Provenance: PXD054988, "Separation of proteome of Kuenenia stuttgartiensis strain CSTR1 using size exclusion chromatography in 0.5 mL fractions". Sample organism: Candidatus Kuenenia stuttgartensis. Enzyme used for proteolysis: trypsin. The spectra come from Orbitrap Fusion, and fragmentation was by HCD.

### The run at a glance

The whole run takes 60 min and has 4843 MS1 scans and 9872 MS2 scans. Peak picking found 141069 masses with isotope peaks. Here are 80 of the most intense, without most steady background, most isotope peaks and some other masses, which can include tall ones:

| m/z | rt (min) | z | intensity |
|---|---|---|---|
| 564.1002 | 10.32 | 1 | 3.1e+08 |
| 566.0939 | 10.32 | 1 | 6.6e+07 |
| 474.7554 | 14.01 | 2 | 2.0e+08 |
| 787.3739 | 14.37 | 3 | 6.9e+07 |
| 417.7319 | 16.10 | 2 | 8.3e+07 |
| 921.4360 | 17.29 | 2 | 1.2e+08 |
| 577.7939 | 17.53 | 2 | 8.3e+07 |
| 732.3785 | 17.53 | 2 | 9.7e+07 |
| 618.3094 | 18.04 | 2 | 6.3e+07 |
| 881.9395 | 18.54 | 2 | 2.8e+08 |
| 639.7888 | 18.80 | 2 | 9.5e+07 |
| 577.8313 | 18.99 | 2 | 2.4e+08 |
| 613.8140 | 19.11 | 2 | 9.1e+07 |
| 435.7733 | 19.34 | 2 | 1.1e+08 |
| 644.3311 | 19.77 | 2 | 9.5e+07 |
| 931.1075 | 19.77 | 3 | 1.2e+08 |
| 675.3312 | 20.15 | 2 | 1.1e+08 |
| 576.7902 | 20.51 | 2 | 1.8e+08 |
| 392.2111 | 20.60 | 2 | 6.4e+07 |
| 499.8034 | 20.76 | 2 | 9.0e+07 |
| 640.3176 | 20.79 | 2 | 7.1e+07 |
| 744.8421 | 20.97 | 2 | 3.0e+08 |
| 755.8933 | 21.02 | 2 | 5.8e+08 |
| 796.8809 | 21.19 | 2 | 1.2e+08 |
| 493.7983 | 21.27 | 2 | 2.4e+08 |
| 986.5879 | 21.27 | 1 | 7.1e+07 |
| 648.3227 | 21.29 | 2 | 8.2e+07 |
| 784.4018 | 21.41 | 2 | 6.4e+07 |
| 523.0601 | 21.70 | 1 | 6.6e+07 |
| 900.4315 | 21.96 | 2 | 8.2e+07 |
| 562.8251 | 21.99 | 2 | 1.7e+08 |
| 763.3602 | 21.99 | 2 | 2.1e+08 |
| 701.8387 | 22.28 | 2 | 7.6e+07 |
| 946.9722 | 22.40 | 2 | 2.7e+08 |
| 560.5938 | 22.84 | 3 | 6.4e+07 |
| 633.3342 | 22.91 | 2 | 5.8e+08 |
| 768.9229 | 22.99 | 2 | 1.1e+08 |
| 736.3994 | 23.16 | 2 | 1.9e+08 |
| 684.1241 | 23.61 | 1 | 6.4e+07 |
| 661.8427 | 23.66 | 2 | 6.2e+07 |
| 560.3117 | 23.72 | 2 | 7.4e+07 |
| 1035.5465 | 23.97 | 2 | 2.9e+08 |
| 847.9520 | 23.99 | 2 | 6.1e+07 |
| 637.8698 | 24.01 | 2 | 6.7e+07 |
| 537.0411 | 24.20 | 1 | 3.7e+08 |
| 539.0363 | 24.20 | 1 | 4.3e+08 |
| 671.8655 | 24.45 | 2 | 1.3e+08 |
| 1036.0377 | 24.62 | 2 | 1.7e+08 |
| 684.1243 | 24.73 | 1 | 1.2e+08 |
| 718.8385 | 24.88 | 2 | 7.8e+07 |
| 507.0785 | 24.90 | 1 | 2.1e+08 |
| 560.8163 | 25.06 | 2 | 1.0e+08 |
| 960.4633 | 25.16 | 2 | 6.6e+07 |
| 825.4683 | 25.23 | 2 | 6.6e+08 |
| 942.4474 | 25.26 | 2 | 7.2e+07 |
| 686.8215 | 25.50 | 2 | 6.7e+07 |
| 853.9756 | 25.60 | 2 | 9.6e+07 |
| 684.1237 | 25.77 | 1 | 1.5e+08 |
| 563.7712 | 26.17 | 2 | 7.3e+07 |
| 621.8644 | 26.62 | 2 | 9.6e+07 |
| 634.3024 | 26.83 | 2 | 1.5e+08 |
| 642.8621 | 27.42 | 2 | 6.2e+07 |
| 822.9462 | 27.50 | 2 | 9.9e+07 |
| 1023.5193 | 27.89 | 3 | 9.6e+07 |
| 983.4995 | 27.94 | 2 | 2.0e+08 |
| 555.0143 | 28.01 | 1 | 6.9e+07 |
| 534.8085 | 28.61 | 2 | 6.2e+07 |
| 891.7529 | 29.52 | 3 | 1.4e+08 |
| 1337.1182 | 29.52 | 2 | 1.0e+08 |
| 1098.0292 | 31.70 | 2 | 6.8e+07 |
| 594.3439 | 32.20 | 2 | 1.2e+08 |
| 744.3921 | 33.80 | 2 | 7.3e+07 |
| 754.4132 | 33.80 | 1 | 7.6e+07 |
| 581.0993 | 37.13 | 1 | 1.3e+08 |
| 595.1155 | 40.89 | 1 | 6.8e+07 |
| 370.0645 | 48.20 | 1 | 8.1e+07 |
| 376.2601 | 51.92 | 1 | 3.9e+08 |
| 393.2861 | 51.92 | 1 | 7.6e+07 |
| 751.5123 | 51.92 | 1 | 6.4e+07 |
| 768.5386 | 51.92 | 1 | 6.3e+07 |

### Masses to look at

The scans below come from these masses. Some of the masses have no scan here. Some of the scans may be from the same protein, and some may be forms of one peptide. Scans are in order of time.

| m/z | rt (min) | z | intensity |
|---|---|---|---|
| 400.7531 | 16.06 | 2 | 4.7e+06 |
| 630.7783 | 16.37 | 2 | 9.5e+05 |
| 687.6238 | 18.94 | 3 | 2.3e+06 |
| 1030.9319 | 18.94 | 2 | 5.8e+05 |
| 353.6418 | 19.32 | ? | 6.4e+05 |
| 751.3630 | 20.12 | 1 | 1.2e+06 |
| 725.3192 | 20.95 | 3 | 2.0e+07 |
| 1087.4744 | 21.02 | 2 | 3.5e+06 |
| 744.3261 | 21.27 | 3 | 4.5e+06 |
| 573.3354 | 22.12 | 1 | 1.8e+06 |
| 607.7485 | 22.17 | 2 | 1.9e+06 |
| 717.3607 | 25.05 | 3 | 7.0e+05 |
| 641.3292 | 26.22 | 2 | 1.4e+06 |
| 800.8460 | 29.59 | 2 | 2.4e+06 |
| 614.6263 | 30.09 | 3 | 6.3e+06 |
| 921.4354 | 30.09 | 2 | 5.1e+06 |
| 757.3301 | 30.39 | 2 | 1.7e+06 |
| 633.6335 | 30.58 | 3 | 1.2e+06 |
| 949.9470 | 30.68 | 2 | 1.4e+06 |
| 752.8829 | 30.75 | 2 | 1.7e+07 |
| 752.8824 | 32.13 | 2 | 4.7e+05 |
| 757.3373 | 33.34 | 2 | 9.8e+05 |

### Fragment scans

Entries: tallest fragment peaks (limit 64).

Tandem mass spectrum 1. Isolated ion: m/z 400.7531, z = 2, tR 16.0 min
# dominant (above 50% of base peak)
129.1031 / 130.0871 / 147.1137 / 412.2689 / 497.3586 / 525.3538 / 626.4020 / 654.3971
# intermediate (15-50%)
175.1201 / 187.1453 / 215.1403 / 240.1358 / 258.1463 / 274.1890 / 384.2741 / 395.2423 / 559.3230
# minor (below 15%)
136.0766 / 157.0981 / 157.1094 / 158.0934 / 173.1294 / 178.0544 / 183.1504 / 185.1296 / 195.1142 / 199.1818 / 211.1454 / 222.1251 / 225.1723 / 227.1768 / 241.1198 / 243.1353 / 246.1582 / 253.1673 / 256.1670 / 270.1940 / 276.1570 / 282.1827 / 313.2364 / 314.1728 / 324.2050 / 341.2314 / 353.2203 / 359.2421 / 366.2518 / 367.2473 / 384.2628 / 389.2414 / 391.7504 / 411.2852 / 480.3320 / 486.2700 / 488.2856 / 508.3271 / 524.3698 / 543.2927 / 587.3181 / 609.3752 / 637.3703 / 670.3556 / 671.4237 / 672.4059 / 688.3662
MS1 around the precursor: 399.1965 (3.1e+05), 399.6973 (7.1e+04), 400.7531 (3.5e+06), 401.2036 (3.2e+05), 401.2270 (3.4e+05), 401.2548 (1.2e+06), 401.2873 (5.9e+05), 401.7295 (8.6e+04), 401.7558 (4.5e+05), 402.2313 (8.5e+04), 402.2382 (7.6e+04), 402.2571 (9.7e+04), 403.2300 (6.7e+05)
Match: RLAALEK [almost certain]
Protein: Hydrazine dehydrogenase (kustc0694, Q1PW30, Kuenenia stuttgartiensis)
Fragment annotation: y1-H2O 129.1031, y1-NH3 130.0871, y1 147.1137, int(LA) 185.1296, int(LE-CO) 215.1403, int(LE) 243.1353, b2-NH3 253.1673, int(LAA) 256.1670, y2-H2O 258.1463, b2 270.1940, y2 276.1570, a3 313.2364, int(ALE) 314.1728, b3-NH3 324.2050, b3 341.2314, a4 384.2741, y3 389.2414, precursor-H2O++ 391.7504, b4-NH3 395.2423, b4 412.2689, a5 497.3586, b5-NH3 508.3271, b5 525.3538, a6 626.4020, b6-NH3 637.3703, b6 654.3971

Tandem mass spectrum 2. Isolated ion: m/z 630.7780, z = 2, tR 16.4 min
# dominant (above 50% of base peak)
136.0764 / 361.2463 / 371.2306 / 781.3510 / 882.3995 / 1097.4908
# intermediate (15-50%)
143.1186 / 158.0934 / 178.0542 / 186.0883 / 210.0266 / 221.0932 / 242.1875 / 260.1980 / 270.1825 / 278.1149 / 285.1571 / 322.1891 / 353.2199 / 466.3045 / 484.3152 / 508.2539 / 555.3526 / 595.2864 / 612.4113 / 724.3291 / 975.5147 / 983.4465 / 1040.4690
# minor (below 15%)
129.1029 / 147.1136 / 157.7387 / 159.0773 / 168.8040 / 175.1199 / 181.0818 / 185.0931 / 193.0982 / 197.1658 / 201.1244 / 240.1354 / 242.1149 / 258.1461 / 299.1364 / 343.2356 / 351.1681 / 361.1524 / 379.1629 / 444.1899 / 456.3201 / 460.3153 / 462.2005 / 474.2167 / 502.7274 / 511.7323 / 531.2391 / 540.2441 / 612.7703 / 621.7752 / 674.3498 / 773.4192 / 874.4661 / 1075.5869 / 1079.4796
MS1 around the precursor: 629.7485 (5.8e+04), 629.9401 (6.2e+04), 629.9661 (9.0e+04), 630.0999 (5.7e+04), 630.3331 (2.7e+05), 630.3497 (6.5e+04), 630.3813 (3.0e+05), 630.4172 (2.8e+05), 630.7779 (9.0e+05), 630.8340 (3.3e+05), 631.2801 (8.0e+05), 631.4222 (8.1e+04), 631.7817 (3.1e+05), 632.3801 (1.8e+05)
Match: YGGTTGESGEFR [almost certain]
Protein: Hydrazine dehydrogenase (kustc0694, Q1PW30, Kuenenia stuttgartiensis)
Fragment annotation: imm(Y) 136.0764, y1-NH3 158.0934, int(GT) 159.0773, y1 175.1199, a2 193.0982, b2 221.0932, b3 278.1149, y2 322.1891, a4 351.1681, b4-H2O 361.1524, b4 379.1629, b5-H2O 462.2005, y4 508.2539, y10-H2O++ 511.7323, y11-H2O++ 540.2441, y5 595.2864, precursor-H2O++ 621.7752, y6 724.3291, y7 781.3510, y8 882.3995, y9 983.4465, y10 1040.4690, y11-H2O 1079.4796, y11 1097.4908

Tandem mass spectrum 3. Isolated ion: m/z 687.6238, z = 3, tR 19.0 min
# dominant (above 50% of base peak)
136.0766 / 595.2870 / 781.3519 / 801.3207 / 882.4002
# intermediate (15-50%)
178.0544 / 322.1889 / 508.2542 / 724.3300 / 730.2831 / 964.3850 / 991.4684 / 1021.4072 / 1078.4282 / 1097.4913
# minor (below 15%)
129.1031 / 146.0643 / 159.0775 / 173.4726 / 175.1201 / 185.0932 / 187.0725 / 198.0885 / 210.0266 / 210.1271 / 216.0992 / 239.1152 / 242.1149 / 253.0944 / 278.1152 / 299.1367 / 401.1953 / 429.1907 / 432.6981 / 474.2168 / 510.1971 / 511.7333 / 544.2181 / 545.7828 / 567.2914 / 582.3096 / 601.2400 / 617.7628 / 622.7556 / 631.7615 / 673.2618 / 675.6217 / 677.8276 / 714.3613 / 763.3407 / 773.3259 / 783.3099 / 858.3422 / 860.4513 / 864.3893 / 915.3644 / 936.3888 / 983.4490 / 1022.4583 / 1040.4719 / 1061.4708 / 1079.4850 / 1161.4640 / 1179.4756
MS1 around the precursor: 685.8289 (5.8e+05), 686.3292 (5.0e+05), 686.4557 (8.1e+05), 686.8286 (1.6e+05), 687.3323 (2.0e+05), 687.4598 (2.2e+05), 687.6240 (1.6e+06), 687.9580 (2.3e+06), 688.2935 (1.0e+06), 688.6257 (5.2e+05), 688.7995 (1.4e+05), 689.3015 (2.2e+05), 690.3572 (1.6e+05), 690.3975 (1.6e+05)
Against scan 2, the neutral mass is about 800.31 Da heavier. The peaks in common include scan 2's y4, y5, y6, y7, y8, y9, y10 and y11. Moved by the same mass: that scan's b2 to 1021.4072 (b10 here), b3 to 1078.4282 (b11 here), b4 to 1179.4756 (b12 here).
Match: GAYHDGEAYGGTTGESGEFR [almost certain]
Protein: Hydrazine dehydrogenase (kustc0694, Q1PW30, Kuenenia stuttgartiensis)
Fragment annotation: imm(Y) 136.0766, int(GT) 159.0775, y1 175.1201, int(GE) 187.0725, int(GGT-H2O) 198.0885, int(GGT) 216.0992, int(HD) 253.0944, int(YGG) 278.1152, y2 322.1889, a4 401.1953, b4 429.1907, y8-H2O++ 432.6981, y4 508.2542, y10-H2O++ 511.7333, b5 544.2181, y5 595.2870, b6 601.2400, b13-H2O++ 631.7615, y6 724.3300, b7 730.2831, y7-H2O 763.3407, a8 773.3259, y7 781.3519, b8-H2O 783.3099, b8 801.3207, y8-H2O 864.3893, y8 882.4002, a9 936.3888, b9 964.3850, y9 983.4490, b10 1021.4072, y10-H2O 1022.4583, y10 1040.4719, b11 1078.4282, y11-H2O 1079.4850, y11 1097.4913, b12-H2O 1161.4640, b12 1179.4756

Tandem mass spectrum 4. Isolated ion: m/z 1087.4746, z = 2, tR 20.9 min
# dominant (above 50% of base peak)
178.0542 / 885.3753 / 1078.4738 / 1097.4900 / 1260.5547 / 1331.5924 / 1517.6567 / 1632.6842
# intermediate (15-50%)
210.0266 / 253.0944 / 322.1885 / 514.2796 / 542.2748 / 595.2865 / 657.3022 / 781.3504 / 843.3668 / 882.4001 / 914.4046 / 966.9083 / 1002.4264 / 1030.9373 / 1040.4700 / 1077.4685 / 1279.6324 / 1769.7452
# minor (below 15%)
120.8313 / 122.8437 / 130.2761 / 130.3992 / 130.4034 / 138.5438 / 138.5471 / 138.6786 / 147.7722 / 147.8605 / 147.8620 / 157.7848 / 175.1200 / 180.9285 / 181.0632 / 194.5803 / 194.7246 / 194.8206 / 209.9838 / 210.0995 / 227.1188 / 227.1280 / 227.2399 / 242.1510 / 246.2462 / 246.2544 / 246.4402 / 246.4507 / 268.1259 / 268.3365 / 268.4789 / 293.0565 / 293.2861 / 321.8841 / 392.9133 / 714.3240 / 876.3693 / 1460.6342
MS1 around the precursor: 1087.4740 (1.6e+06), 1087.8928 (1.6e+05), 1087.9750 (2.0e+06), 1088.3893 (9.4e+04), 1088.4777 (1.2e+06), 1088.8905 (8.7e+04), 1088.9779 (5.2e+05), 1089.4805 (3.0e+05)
Compared with scan 3, the neutral mass is about 113.09 Da heavier. The peaks in common include scan 3's y1, y2, y5, y7, y8, y10 and y11. Shifted by that mass: scan 3's b4 to 542.2748 (b5 here), b5 to 657.3022 (b6 here), b6 to 714.3240 (b7 here), b7 to 843.3668 (b8 here), b8 to 914.4046 (b9 here).
Match: IGAYHDGEAYGGTTGESGEFR [almost certain]
Protein: Hydrazine dehydrogenase (kustc0694, Q1PW30, Kuenenia stuttgartiensis)
Fragment annotation: y1 175.1200, b3 242.1510, int(HD) 253.0944, y2 322.1885, a5 514.2796, b5 542.2748, y5 595.2865, b6 657.3022, b7 714.3240, y7 781.3504, b8 843.3668, y17-H2O++ 876.3693, y8 882.4001, y17++ 885.3753, b9 914.4046, y18++ 966.9083, y19++ 1002.4264, y20++ 1030.9373, y10 1040.4700, b10 1077.4685, precursor-H2O++ 1078.4738, y11 1097.4900, y12 1260.5547, y13 1331.5924, y14 1460.6342, y15 1517.6567, y16 1632.6842, y17 1769.7452

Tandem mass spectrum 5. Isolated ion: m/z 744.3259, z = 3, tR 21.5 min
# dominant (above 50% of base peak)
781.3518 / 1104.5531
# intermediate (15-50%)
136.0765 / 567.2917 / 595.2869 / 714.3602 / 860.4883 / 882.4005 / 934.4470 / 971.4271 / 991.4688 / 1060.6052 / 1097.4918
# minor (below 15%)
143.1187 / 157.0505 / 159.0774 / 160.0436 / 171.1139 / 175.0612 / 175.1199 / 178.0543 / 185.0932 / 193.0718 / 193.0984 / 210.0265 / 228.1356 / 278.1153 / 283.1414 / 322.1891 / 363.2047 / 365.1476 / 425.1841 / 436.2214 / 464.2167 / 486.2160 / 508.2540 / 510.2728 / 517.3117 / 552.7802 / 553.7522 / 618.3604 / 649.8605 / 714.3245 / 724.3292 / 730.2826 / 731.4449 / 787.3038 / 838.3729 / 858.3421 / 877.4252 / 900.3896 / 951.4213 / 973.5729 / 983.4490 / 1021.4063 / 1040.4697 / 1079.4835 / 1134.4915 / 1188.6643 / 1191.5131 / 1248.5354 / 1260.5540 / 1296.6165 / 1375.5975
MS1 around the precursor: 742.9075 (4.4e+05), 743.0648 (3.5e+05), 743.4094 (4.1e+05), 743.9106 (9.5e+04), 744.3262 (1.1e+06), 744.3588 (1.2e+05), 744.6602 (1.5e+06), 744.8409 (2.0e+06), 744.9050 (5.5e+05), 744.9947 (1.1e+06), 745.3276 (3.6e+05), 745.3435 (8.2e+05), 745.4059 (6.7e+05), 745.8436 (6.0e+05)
Against scan 4, this peptide measures about 57.02 Da heavier. Shared peaks include that scan's y1, y2, y5, y7, y8, y10, y11 and y12. Shifted by that mass: scan 4's b6 to 714.3245, b8 to 900.3896, b9 to 971.4271, b10 to 1134.4915.
Match: [Carbamidomethyl]-IGAYHDGEAYGGTTGESGEFR [about even]; alternatively IGAYH[Carbamidomethyl]DGEAYGGTTGESGEFR [less likely]
Protein: Hydrazine dehydrogenase (kustc0694, Q1PW30, Kuenenia stuttgartiensis), if the peptide is right
Fragment annotation (top candidate): imm(Y) 136.0765, a1 143.1187, int(GT) 159.0774, b1 171.1139, y1 175.1199, b2 228.1356, int(YGG) 278.1153, y2 322.1891, b9++ 486.2160, y4 508.2540, y5 595.2869, b6 714.3245, y6 724.3292, y7 781.3518, y8 882.4005, b8 900.3896, b9 971.4271, y9 983.4490, y10 1040.4697, y11-H2O 1079.4835, y11 1097.4918, b10 1134.4915, b11 1191.5131, b12 1248.5354, y12 1260.5540

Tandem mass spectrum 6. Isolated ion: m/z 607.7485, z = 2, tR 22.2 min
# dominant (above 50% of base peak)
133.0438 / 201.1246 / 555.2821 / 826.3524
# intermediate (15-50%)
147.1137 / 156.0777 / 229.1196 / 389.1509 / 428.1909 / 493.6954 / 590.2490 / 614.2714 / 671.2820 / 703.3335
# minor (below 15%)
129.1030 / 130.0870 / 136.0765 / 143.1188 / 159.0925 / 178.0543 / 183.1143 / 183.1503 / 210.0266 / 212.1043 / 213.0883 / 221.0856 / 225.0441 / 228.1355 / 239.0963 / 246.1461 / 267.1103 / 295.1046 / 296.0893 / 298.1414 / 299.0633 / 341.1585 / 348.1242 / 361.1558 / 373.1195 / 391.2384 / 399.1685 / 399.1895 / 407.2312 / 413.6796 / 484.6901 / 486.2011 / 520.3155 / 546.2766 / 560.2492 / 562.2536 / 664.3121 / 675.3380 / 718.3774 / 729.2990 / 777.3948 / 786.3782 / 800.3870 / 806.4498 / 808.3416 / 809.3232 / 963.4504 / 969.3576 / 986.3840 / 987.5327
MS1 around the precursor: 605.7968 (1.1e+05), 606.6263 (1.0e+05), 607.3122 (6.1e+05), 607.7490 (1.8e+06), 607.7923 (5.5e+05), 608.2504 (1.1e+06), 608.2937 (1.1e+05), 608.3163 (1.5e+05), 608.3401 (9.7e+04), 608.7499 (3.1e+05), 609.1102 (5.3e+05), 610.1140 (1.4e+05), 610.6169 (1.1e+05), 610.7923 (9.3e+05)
Match: DLC[Carbamidomethyl]PDWSGQH [almost certain]
Protein: Hydrazine dehydrogenase (kustc0694, Q1PW30, Kuenenia stuttgartiensis)
Fragment annotation: imm(C(cam)) 133.0438, y1 156.0777, imm(W) 159.0925, a2 201.1246, int(PD) 213.0883, b2 229.1196, y2-NH3 267.1103, y3 341.1585, a3 361.1558, int(C[Carbamidomethyl]PD) 373.1195, b3 389.1509, int(PDW) 399.1685, y7++ 413.6796, y4 428.1909, y8-H2O++ 484.6901, b4 486.2011, y8++ 493.6954, y5 614.2714, int(PDWSGQ) 671.2820, y6 729.2990, y7-H2O 808.3416, y7-NH3 809.3232, y7 826.3524, y8-NH3 969.3576, y8 986.3840

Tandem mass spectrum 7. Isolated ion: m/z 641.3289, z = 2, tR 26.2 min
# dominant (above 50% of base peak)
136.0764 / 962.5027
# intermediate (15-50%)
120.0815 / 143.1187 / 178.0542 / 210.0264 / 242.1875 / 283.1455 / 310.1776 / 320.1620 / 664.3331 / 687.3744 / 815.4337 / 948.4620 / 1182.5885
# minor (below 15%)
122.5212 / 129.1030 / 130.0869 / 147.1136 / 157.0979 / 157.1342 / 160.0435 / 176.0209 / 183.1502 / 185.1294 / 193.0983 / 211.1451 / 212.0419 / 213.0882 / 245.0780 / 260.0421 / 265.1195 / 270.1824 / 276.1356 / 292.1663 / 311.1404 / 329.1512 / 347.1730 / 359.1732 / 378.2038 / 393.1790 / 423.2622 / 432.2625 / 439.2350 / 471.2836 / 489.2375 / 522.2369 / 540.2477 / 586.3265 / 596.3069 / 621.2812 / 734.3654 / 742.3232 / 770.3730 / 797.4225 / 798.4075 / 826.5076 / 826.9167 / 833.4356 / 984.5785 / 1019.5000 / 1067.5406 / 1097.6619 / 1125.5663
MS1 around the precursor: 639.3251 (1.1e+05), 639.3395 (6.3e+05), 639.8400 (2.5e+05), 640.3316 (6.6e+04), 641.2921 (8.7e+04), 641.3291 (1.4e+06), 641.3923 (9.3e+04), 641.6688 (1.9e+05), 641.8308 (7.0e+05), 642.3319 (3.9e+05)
Match: VGYFQTYIYK [almost certain]
Protein: Hydrazine dehydrogenase (kustc0694, Q1PW30, Kuenenia stuttgartiensis)
Fragment annotation: imm(F) 120.0815, a2 129.1030, y1-NH3 130.0869, imm(Y) 136.0764, y1 147.1136, b2 157.0979, int(TY) 265.1195, int(FQ) 276.1356, int(YF-CO) 283.1455, a3 292.1663, y2 310.1776, int(YF) 311.1404, b3 320.1620, int(TYI) 378.2038, int(QTY) 393.1790, y3 423.2622, int(YFQT) 540.2477, y4 586.3265, y5 687.3744, y6-H2O 797.4225, y6-NH3 798.4075, y6 815.4337, y7 962.5027, y8 1125.5663, y9 1182.5885

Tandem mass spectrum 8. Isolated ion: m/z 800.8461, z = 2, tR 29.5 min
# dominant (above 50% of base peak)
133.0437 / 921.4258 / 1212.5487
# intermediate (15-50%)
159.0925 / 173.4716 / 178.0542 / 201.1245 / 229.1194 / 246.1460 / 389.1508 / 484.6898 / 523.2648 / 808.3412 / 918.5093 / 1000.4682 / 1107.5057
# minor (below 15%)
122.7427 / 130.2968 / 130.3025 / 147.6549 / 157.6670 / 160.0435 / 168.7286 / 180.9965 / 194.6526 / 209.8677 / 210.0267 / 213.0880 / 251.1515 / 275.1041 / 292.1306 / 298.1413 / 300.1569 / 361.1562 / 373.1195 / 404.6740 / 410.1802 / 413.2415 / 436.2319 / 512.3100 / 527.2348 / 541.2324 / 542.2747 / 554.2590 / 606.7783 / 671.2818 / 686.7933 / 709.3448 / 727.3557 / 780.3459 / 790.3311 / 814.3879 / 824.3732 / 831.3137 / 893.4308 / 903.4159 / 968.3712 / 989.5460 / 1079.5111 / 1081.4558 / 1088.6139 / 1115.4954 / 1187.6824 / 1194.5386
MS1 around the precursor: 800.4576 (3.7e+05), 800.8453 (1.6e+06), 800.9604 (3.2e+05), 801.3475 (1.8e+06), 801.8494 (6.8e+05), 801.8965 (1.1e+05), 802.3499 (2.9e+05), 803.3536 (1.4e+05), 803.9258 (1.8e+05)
Compared with scan 6, this peptide measures about 386.20 Da heavier. The peaks in common include scan 6's b2 and b3. Moved by the same mass: scan 6's y1 to 542.2747 (y4 here), y3 to 727.3557 (y6 here), y4 to 814.3879 (y7 here), y5 to 1000.4682 (y8 here), y6 to 1115.4954 (y9 here).
Match: DLC[Carbamidomethyl]PDWSGQHIWS [almost certain]
Protein: Hydrazine dehydrogenase (kustc0694, Q1PW30, Kuenenia stuttgartiensis)
Fragment annotation: imm(C(cam)) 133.0437, imm(W) 159.0925, a2 201.1245, b2 229.1194, y2 292.1306, a3 361.1562, int(C[Carbamidomethyl]PD) 373.1195, b3 389.1508, int(SGQH) 410.1802, int(GQHI) 436.2319, y4 542.2747, y10++ 606.7783, int(PDWSGQ) 671.2818, y11++ 686.7933, y6-H2O 709.3448, y6 727.3557, y7 814.3879, y8 1000.4682, y9 1115.4954, y10-H2O 1194.5386, y10 1212.5487

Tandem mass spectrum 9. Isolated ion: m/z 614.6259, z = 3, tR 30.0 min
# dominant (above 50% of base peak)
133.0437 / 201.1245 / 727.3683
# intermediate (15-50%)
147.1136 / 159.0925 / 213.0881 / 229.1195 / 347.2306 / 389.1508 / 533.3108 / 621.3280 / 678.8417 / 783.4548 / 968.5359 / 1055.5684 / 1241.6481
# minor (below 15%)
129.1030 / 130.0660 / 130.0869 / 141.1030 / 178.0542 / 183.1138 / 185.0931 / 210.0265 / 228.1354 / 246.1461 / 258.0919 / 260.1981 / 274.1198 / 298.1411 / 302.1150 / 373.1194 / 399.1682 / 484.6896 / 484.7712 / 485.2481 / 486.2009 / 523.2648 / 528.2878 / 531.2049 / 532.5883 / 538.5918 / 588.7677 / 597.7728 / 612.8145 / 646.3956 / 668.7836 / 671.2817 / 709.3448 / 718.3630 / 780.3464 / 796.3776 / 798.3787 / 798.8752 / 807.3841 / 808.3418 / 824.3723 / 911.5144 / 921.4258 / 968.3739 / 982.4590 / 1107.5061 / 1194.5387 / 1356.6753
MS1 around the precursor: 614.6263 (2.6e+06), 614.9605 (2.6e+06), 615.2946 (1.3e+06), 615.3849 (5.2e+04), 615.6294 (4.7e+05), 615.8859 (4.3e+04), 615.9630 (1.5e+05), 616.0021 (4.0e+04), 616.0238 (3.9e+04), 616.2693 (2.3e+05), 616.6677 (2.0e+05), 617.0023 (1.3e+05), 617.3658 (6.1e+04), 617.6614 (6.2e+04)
Compared with scan 8, the neutral mass is about 241.18 Da heavier. Recurring here: that scan's b2 and b3. Moved by the same mass: scan 8's y2 to 533.3108 (y4 here), y4 to 783.4548 (y6 here), y6 to 968.5359 (y8 here), y7 to 1055.5684 (y9 here), y8 to 1241.6481 (y10 here).
Match: DLC[Carbamidomethyl]PDWSGQHIWSLK [almost certain]
Protein: Hydrazine dehydrogenase (kustc0694, Q1PW30, Kuenenia stuttgartiensis)
Fragment annotation: y1-H2O 129.1030, y1-NH3 130.0869, imm(C(cam)) 133.0437, y1 147.1136, imm(W) 159.0925, int(PD-CO) 185.0931, a2 201.1245, int(PD) 213.0881, b2 229.1195, int(C[Carbamidomethyl]P) 258.0919, y2 260.1981, int(WS) 274.1198, int(DW) 302.1150, y3 347.2306, int(C[Carbamidomethyl]PD) 373.1194, b3 389.1508, int(PDW) 399.1682, y8++ 484.7712, y12+++ 485.2481, b4 486.2009, y9++ 528.2878, y4 533.3108, y13+++ 538.5918, y10-NH3++ 612.8145, y10++ 621.3280, y5 646.3956, int(PDWSGQ) 671.2817, y11++ 678.8417, y12-H2O++ 718.3630, y12++ 727.3683, y6 783.4548, y13-H2O++ 798.3787, y13-NH3++ 798.8752, y13++ 807.3841, y7 911.5144, y8 968.5359, y9 1055.5684, y10 1241.6481, y11 1356.6753

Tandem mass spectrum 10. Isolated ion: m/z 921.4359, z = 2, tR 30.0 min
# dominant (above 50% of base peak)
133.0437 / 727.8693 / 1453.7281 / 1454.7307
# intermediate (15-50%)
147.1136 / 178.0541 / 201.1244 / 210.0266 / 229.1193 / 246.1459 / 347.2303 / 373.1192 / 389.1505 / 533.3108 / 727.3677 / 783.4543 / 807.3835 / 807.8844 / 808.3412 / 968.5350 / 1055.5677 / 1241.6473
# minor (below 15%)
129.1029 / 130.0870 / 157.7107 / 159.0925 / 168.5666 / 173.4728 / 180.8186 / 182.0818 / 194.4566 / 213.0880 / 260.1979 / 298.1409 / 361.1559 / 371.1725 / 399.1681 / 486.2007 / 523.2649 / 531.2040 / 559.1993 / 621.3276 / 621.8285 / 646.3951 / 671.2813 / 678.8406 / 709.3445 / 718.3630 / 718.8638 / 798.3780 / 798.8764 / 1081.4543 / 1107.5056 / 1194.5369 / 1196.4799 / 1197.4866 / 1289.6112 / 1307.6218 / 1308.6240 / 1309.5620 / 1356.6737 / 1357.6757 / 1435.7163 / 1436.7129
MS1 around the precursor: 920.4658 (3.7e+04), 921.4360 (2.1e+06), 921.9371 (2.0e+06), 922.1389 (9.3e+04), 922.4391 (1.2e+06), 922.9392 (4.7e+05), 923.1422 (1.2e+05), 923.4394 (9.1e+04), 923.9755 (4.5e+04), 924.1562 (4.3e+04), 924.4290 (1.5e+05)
Same neutral mass as scan 9, at another charge and at about the same time. The peaks in common include scan 9's y8, y9, y10, y10++, y11, y11++, y12++ and y13++.
Match: DLC[Carbamidomethyl]PDWSGQHIWSLK [almost certain]
Protein: Hydrazine dehydrogenase (kustc0694, Q1PW30, Kuenenia stuttgartiensis)
Fragment annotation: y1-H2O 129.1029, y1-NH3 130.0870, imm(C(cam)) 133.0437, y1 147.1136, imm(W) 159.0925, a2 201.1244, int(PD) 213.0880, b2 229.1193, y2 260.1979, y3 347.2303, a3 361.1559, int(C[Carbamidomethyl]PD) 373.1192, b3 389.1505, int(PDW) 399.1681, b4 486.2007, y4 533.3108, int(C[Carbamidomethyl]PDW) 559.1993, y10++ 621.3276, y10++ isotope 621.8285, y5 646.3951, int(PDWSGQ) 671.2813, y11++ 678.8406, y12-H2O++ 718.3630, y12-H2O++ isotope 718.8638, y12++ 727.3677, y12++ isotope 727.8693, y6 783.4543, y13-H2O++ 798.3780, y13-NH3++ 798.8764, y13++ 807.3835, y13++ isotope 807.8844, y8 968.5350, y9 1055.5677, b10 1196.4799, b10 isotope 1197.4866, y10 1241.6473, b11 1309.5620, y11 1356.6737, y11 isotope 1357.6757, y12-H2O 1435.7163, y12-NH3 1436.7129, y12 1453.7281, y12 isotope 1454.7307

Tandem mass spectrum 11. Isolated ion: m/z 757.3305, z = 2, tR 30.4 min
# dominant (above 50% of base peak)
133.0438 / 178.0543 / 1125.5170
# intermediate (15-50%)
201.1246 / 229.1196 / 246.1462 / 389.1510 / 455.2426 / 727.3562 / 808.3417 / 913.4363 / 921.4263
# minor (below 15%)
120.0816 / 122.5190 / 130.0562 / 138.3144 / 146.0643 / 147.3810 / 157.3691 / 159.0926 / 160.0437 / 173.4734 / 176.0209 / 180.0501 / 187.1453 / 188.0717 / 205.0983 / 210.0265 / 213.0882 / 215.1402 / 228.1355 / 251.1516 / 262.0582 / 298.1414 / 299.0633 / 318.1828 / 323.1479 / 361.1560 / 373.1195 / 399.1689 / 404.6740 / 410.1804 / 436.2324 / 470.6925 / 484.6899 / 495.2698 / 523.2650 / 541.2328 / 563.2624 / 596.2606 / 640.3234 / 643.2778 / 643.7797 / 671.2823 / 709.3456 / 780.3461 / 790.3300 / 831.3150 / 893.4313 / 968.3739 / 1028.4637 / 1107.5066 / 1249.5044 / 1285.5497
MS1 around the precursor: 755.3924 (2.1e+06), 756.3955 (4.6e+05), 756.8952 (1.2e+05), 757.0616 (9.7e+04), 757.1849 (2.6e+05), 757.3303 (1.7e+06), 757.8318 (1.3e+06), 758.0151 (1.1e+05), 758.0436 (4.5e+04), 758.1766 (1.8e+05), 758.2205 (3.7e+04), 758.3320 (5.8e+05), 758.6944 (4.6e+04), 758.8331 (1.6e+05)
Compared with scan 8, this peptide measures about 87.03 Da lighter. Shared peaks include scan 8's b2 and b3. Moved by the same mass: scan 8's y2 to 205.0983 (y1 here), y4 to 455.2426 (y3 here), y6 to 640.3234 (y5 here), y7 to 727.3562 (y6 here), y8 to 913.4363 (y7 here).
Match: DLC[Carbamidomethyl]PDWSGQHIW [almost certain]
Protein: Hydrazine dehydrogenase (kustc0694, Q1PW30, Kuenenia stuttgartiensis)
Fragment annotation: imm(C(cam)) 133.0438, imm(W) 159.0926, a2 201.1246, y1 205.0983, b2 229.1196, y2 318.1828, int(GQH) 323.1479, a3 361.1560, int(C[Carbamidomethyl]PD) 373.1195, b3 389.1510, int(PDW) 399.1689, int(SGQH) 410.1804, int(GQHI) 436.2324, y3 455.2426, y9++ 563.2624, y5 640.3234, y10++ 643.2778, y10++ isotope 643.7797, int(PDWSGQ) 671.2823, y6-H2O 709.3456, y6 727.3562, y7 913.4363, y8 1028.4637, y9-H2O 1107.5066, y9 1125.5170, y10 1285.5497

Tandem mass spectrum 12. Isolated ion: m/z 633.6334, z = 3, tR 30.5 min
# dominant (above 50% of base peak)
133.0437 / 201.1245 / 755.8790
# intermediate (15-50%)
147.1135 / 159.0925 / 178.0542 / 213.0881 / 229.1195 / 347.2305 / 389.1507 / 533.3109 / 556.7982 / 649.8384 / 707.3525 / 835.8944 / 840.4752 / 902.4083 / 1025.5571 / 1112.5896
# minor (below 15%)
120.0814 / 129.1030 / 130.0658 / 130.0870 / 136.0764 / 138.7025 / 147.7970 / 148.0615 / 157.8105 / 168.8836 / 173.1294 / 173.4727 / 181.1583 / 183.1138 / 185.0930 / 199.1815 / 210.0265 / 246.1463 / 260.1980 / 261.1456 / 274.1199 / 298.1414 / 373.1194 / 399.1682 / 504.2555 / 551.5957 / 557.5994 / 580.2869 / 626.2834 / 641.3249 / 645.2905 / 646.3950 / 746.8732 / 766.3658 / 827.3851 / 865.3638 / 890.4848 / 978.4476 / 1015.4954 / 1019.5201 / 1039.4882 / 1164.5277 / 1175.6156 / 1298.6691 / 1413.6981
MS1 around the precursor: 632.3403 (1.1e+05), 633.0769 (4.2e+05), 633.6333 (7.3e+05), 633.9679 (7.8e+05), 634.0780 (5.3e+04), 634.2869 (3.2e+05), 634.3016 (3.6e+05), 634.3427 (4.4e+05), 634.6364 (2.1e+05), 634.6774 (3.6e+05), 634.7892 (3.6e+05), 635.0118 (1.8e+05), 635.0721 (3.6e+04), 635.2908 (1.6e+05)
Relative to scan 10, this peptide measures about 57.02 Da heavier. Shared peaks include scan 10's b2, b3, y1, y2, y3, y4 and y5. Moved by the same mass, divided by the ion's charge: scan 10's y6 to 840.4752, y8 to 1025.5571, y9 to 1112.5896, y10 to 1298.6691, y10++ to 649.8384.
Match: DLC[Carbamidomethyl]PDWSGQH[Carbamidomethyl]IWSLK [highly likely]
Protein: Hydrazine dehydrogenase (kustc0694, Q1PW30, Kuenenia stuttgartiensis)
Fragment annotation: y1-H2O 129.1030, y1-NH3 130.0870, imm(C(cam)) 133.0437, y1 147.1135, imm(W) 159.0925, int(PD-CO) 185.0930, a2 201.1245, int(PD) 213.0881, b2 229.1195, y2 260.1980, int(WS) 274.1199, y3 347.2305, int(C[Carbamidomethyl]PD) 373.1194, b3 389.1507, int(PDW) 399.1682, y12+++ 504.2555, y4 533.3109, y9++ 556.7982, y13+++ 557.5994, y10-NH3++ 641.3249, y5 646.3950, y10++ 649.8384, y11++ 707.3525, y12-H2O++ 746.8732, y12++ 755.8790, y13-NH3++ 827.3851, y13++ 835.8944, y6 840.4752, y8 1025.5571, y9 1112.5896, y10 1298.6691, y11 1413.6981

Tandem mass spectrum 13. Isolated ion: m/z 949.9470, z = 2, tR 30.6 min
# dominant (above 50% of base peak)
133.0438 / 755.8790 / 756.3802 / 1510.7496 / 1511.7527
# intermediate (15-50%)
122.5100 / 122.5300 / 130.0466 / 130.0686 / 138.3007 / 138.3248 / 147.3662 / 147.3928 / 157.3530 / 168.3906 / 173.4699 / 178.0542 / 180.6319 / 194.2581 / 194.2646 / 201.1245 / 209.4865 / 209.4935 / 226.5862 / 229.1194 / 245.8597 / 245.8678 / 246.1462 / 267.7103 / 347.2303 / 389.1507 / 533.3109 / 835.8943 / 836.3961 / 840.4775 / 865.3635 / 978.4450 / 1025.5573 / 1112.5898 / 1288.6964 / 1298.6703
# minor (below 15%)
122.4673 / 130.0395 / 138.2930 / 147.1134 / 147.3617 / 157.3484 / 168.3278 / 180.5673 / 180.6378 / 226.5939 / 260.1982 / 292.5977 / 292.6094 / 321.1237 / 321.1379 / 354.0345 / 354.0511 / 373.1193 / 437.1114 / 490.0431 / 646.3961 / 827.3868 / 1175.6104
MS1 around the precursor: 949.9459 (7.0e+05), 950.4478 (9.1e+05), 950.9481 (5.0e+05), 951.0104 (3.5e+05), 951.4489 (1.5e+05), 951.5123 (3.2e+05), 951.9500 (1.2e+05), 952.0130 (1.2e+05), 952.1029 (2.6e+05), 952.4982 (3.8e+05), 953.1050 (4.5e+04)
Same neutral mass as scan 12, at another charge and at about the same time. Recurring here: scan 12's y4, y5, y6, y8, y9, y10, y12++ and y13++.
Match: DLC[Carbamidomethyl]PDWSGQH[Carbamidomethyl]IWSLK [highly likely]
Protein: Hydrazine dehydrogenase (kustc0694, Q1PW30, Kuenenia stuttgartiensis)
Fragment annotation: imm(C(cam)) 133.0438, y1 147.1134, a2 201.1245, b2 229.1194, y2 260.1982, y3 347.2303, int(C[Carbamidomethyl]PD) 373.1193, b3 389.1507, y4 533.3109, y5 646.3961, y12++ 755.8790, y12++ isotope 756.3802, y13-NH3++ 827.3868, y13++ 835.8943, y13++ isotope 836.3961, y6 840.4775, y8 1025.5573, y9 1112.5898, y10 1298.6703, y12 1510.7496, y12 isotope 1511.7527

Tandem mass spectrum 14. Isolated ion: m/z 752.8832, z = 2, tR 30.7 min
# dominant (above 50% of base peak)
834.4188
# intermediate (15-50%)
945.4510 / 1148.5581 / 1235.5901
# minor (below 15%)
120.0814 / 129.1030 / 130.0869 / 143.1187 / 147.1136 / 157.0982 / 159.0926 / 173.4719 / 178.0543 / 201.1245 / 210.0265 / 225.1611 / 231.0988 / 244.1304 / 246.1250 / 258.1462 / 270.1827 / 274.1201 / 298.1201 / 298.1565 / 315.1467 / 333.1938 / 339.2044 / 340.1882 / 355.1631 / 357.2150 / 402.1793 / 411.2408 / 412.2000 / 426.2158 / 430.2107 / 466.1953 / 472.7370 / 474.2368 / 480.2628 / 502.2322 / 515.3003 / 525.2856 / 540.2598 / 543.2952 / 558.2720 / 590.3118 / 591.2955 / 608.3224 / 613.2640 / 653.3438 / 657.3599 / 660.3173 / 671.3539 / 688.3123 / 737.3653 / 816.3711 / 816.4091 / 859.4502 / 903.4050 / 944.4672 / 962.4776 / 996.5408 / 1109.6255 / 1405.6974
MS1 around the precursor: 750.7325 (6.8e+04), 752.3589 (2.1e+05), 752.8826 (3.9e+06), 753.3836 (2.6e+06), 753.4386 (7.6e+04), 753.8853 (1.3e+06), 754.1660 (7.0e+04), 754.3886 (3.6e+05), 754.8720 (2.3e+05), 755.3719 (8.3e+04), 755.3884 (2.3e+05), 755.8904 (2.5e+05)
Match: VGISWQPEQFWK [almost certain]
Protein: Hydrazine dehydrogenase (kustc0694, Q1PW30, Kuenenia stuttgartiensis)
Fragment annotation: imm(F) 120.0814, a2 129.1030, y1-NH3 130.0869, y1 147.1136, b2 157.0982, imm(W) 159.0926, int(IS) 201.1245, int(SW-CO) 246.1250, int(GIS) 258.1462, b3 270.1827, int(SW) 274.1201, int(WQ) 315.1467, y2 333.1938, b4-H2O 339.2044, int(QPE) 355.1631, b4 357.2150, int(SWQ) 402.1793, int(WQP) 412.2000, y7-H2O++ 472.7370, y3 480.2628, int(PEQF) 502.2322, a5 515.3003, b5-H2O 525.2856, b5 543.2952, y4-H2O 590.3118, y4-NH3 591.2955, y4 608.3224, b6-H2O 653.3438, b6 671.3539, int(PEQFW) 688.3123, y5 737.3653, y6-H2O 816.4091, y6 834.4188, y7-H2O 944.4672, y7-NH3 945.4510, y7 962.4776, y8 1148.5581, y9 1235.5901, y11 1405.6974

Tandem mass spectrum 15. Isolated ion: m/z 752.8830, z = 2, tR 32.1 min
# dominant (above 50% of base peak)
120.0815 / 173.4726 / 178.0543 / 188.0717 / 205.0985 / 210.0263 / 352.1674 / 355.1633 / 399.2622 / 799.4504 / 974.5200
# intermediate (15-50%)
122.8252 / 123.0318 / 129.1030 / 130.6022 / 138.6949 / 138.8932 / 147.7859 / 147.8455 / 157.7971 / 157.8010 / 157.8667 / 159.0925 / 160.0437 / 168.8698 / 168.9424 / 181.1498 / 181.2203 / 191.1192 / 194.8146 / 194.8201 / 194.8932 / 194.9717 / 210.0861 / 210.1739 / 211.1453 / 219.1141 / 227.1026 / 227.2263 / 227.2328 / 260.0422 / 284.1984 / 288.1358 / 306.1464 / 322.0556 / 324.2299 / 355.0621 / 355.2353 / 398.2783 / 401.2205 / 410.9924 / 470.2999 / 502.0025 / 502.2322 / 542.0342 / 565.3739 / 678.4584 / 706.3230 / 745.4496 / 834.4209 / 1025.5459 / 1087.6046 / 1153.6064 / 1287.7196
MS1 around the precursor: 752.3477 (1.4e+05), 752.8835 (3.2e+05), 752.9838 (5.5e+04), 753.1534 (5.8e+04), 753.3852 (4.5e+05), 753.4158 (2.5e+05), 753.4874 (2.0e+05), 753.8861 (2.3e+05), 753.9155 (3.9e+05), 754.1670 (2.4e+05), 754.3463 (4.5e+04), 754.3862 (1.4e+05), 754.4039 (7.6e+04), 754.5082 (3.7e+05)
Match: KVGISWQPEQFW [highly likely]
Protein: Hydrazine dehydrogenase (kustc0694, Q1PW30, Kuenenia stuttgartiensis)
Fragment annotation: imm(F) 120.0815, imm(W) 159.0925, y1 205.0985, b2-NH3 211.1453, y2 352.1674, int(QPE) 355.1633, b4 398.2783, int(PEQF) 502.2322, y5 706.3230, b7 799.4504, b9 1025.5459, b10 1153.6064

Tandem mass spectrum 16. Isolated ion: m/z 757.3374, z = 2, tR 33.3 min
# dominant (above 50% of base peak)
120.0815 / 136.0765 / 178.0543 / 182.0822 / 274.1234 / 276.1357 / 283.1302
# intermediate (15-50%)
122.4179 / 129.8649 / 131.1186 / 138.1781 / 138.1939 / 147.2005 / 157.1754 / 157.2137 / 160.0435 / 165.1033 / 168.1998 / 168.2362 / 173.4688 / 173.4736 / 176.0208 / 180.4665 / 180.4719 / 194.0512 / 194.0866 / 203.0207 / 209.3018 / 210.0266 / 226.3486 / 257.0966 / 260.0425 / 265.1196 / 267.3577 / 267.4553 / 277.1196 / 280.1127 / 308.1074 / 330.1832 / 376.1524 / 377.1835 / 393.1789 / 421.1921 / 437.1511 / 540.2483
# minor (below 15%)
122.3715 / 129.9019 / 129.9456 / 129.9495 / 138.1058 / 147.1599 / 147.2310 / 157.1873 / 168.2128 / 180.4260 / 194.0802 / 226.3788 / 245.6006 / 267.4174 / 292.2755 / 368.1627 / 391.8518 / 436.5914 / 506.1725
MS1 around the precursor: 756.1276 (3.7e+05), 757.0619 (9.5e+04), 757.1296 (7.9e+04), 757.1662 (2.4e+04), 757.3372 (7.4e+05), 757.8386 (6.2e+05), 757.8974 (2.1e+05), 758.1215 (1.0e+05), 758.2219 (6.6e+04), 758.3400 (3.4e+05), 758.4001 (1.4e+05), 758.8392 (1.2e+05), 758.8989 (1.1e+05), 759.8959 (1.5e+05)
Match: LC[Carbamidomethyl]FESVGYFQTY [less likely]
Protein: Hydrazine dehydrogenase (kustc0694, Q1PW30, Kuenenia stuttgartiensis), if the peptide is right
Fragment annotation: imm(F) 120.0815, imm(Y) 136.0765, y1 182.0822, y2-H2O 265.1196, b2 274.1234, y2 283.1302, int(GYF) 368.1627, int(FQT) 377.1835, y3-H2O 393.1789, b3 421.1921, int(C[Carbamidomethyl]FE) 437.1511, y4-H2O 540.2483

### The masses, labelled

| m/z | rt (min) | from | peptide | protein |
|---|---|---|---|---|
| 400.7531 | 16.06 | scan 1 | RLAALEK | kustc0694 |
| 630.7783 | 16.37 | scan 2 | YGGTTGESGEFR | kustc0694 |
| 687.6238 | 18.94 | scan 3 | GAYHDGEAYGGTTGESGEFR | kustc0694 |
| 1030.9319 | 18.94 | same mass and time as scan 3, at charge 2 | GAYHDGEAYGGTTGESGEFR | kustc0694 |
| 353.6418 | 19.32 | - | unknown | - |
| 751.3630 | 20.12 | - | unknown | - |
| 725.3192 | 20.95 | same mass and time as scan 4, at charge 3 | IGAYHDGEAYGGTTGESGEFR | kustc0694 |
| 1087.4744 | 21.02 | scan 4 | IGAYHDGEAYGGTTGESGEFR | kustc0694 |
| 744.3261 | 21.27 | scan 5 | [Carbamidomethyl]-IGAYHDGEAYGGTTGESGEFR (uncertain) | kustc0694, if the peptide is right |
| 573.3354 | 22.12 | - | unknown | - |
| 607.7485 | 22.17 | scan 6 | DLC[Carbamidomethyl]PDWSGQH | kustc0694 |
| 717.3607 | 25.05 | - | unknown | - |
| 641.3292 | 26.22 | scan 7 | VGYFQTYIYK | kustc0694 |
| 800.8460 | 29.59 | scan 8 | DLC[Carbamidomethyl]PDWSGQHIWS | kustc0694 |
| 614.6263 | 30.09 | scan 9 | DLC[Carbamidomethyl]PDWSGQHIWSLK | kustc0694 |
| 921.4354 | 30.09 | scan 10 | DLC[Carbamidomethyl]PDWSGQHIWSLK | kustc0694 |
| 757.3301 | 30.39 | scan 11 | DLC[Carbamidomethyl]PDWSGQHIW | kustc0694 |
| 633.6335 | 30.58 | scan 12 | DLC[Carbamidomethyl]PDWSGQH[Carbamidomethyl]IWSLK | kustc0694 |
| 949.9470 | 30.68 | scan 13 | DLC[Carbamidomethyl]PDWSGQH[Carbamidomethyl]IWSLK | kustc0694 |
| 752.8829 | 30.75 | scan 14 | VGISWQPEQFWK | kustc0694 |
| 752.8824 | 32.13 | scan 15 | KVGISWQPEQFW | kustc0694 |
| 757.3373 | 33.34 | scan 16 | LC[Carbamidomethyl]FESVGYFQTY (only a guess) | kustc0694, if the peptide is right |

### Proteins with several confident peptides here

- Scans 1, 2, 3, 4, 6, 7, 8, 9, 10, 11, 12, 13, 14 and 15: 11 peptides of Hydrazine dehydrogenase (kustc0694, Q1PW30, Kuenenia stuttgartiensis). These scans cover residues 391-426, 441-450 and 485-504 of its 582 residues. Scans 5 and 16 may belong here too.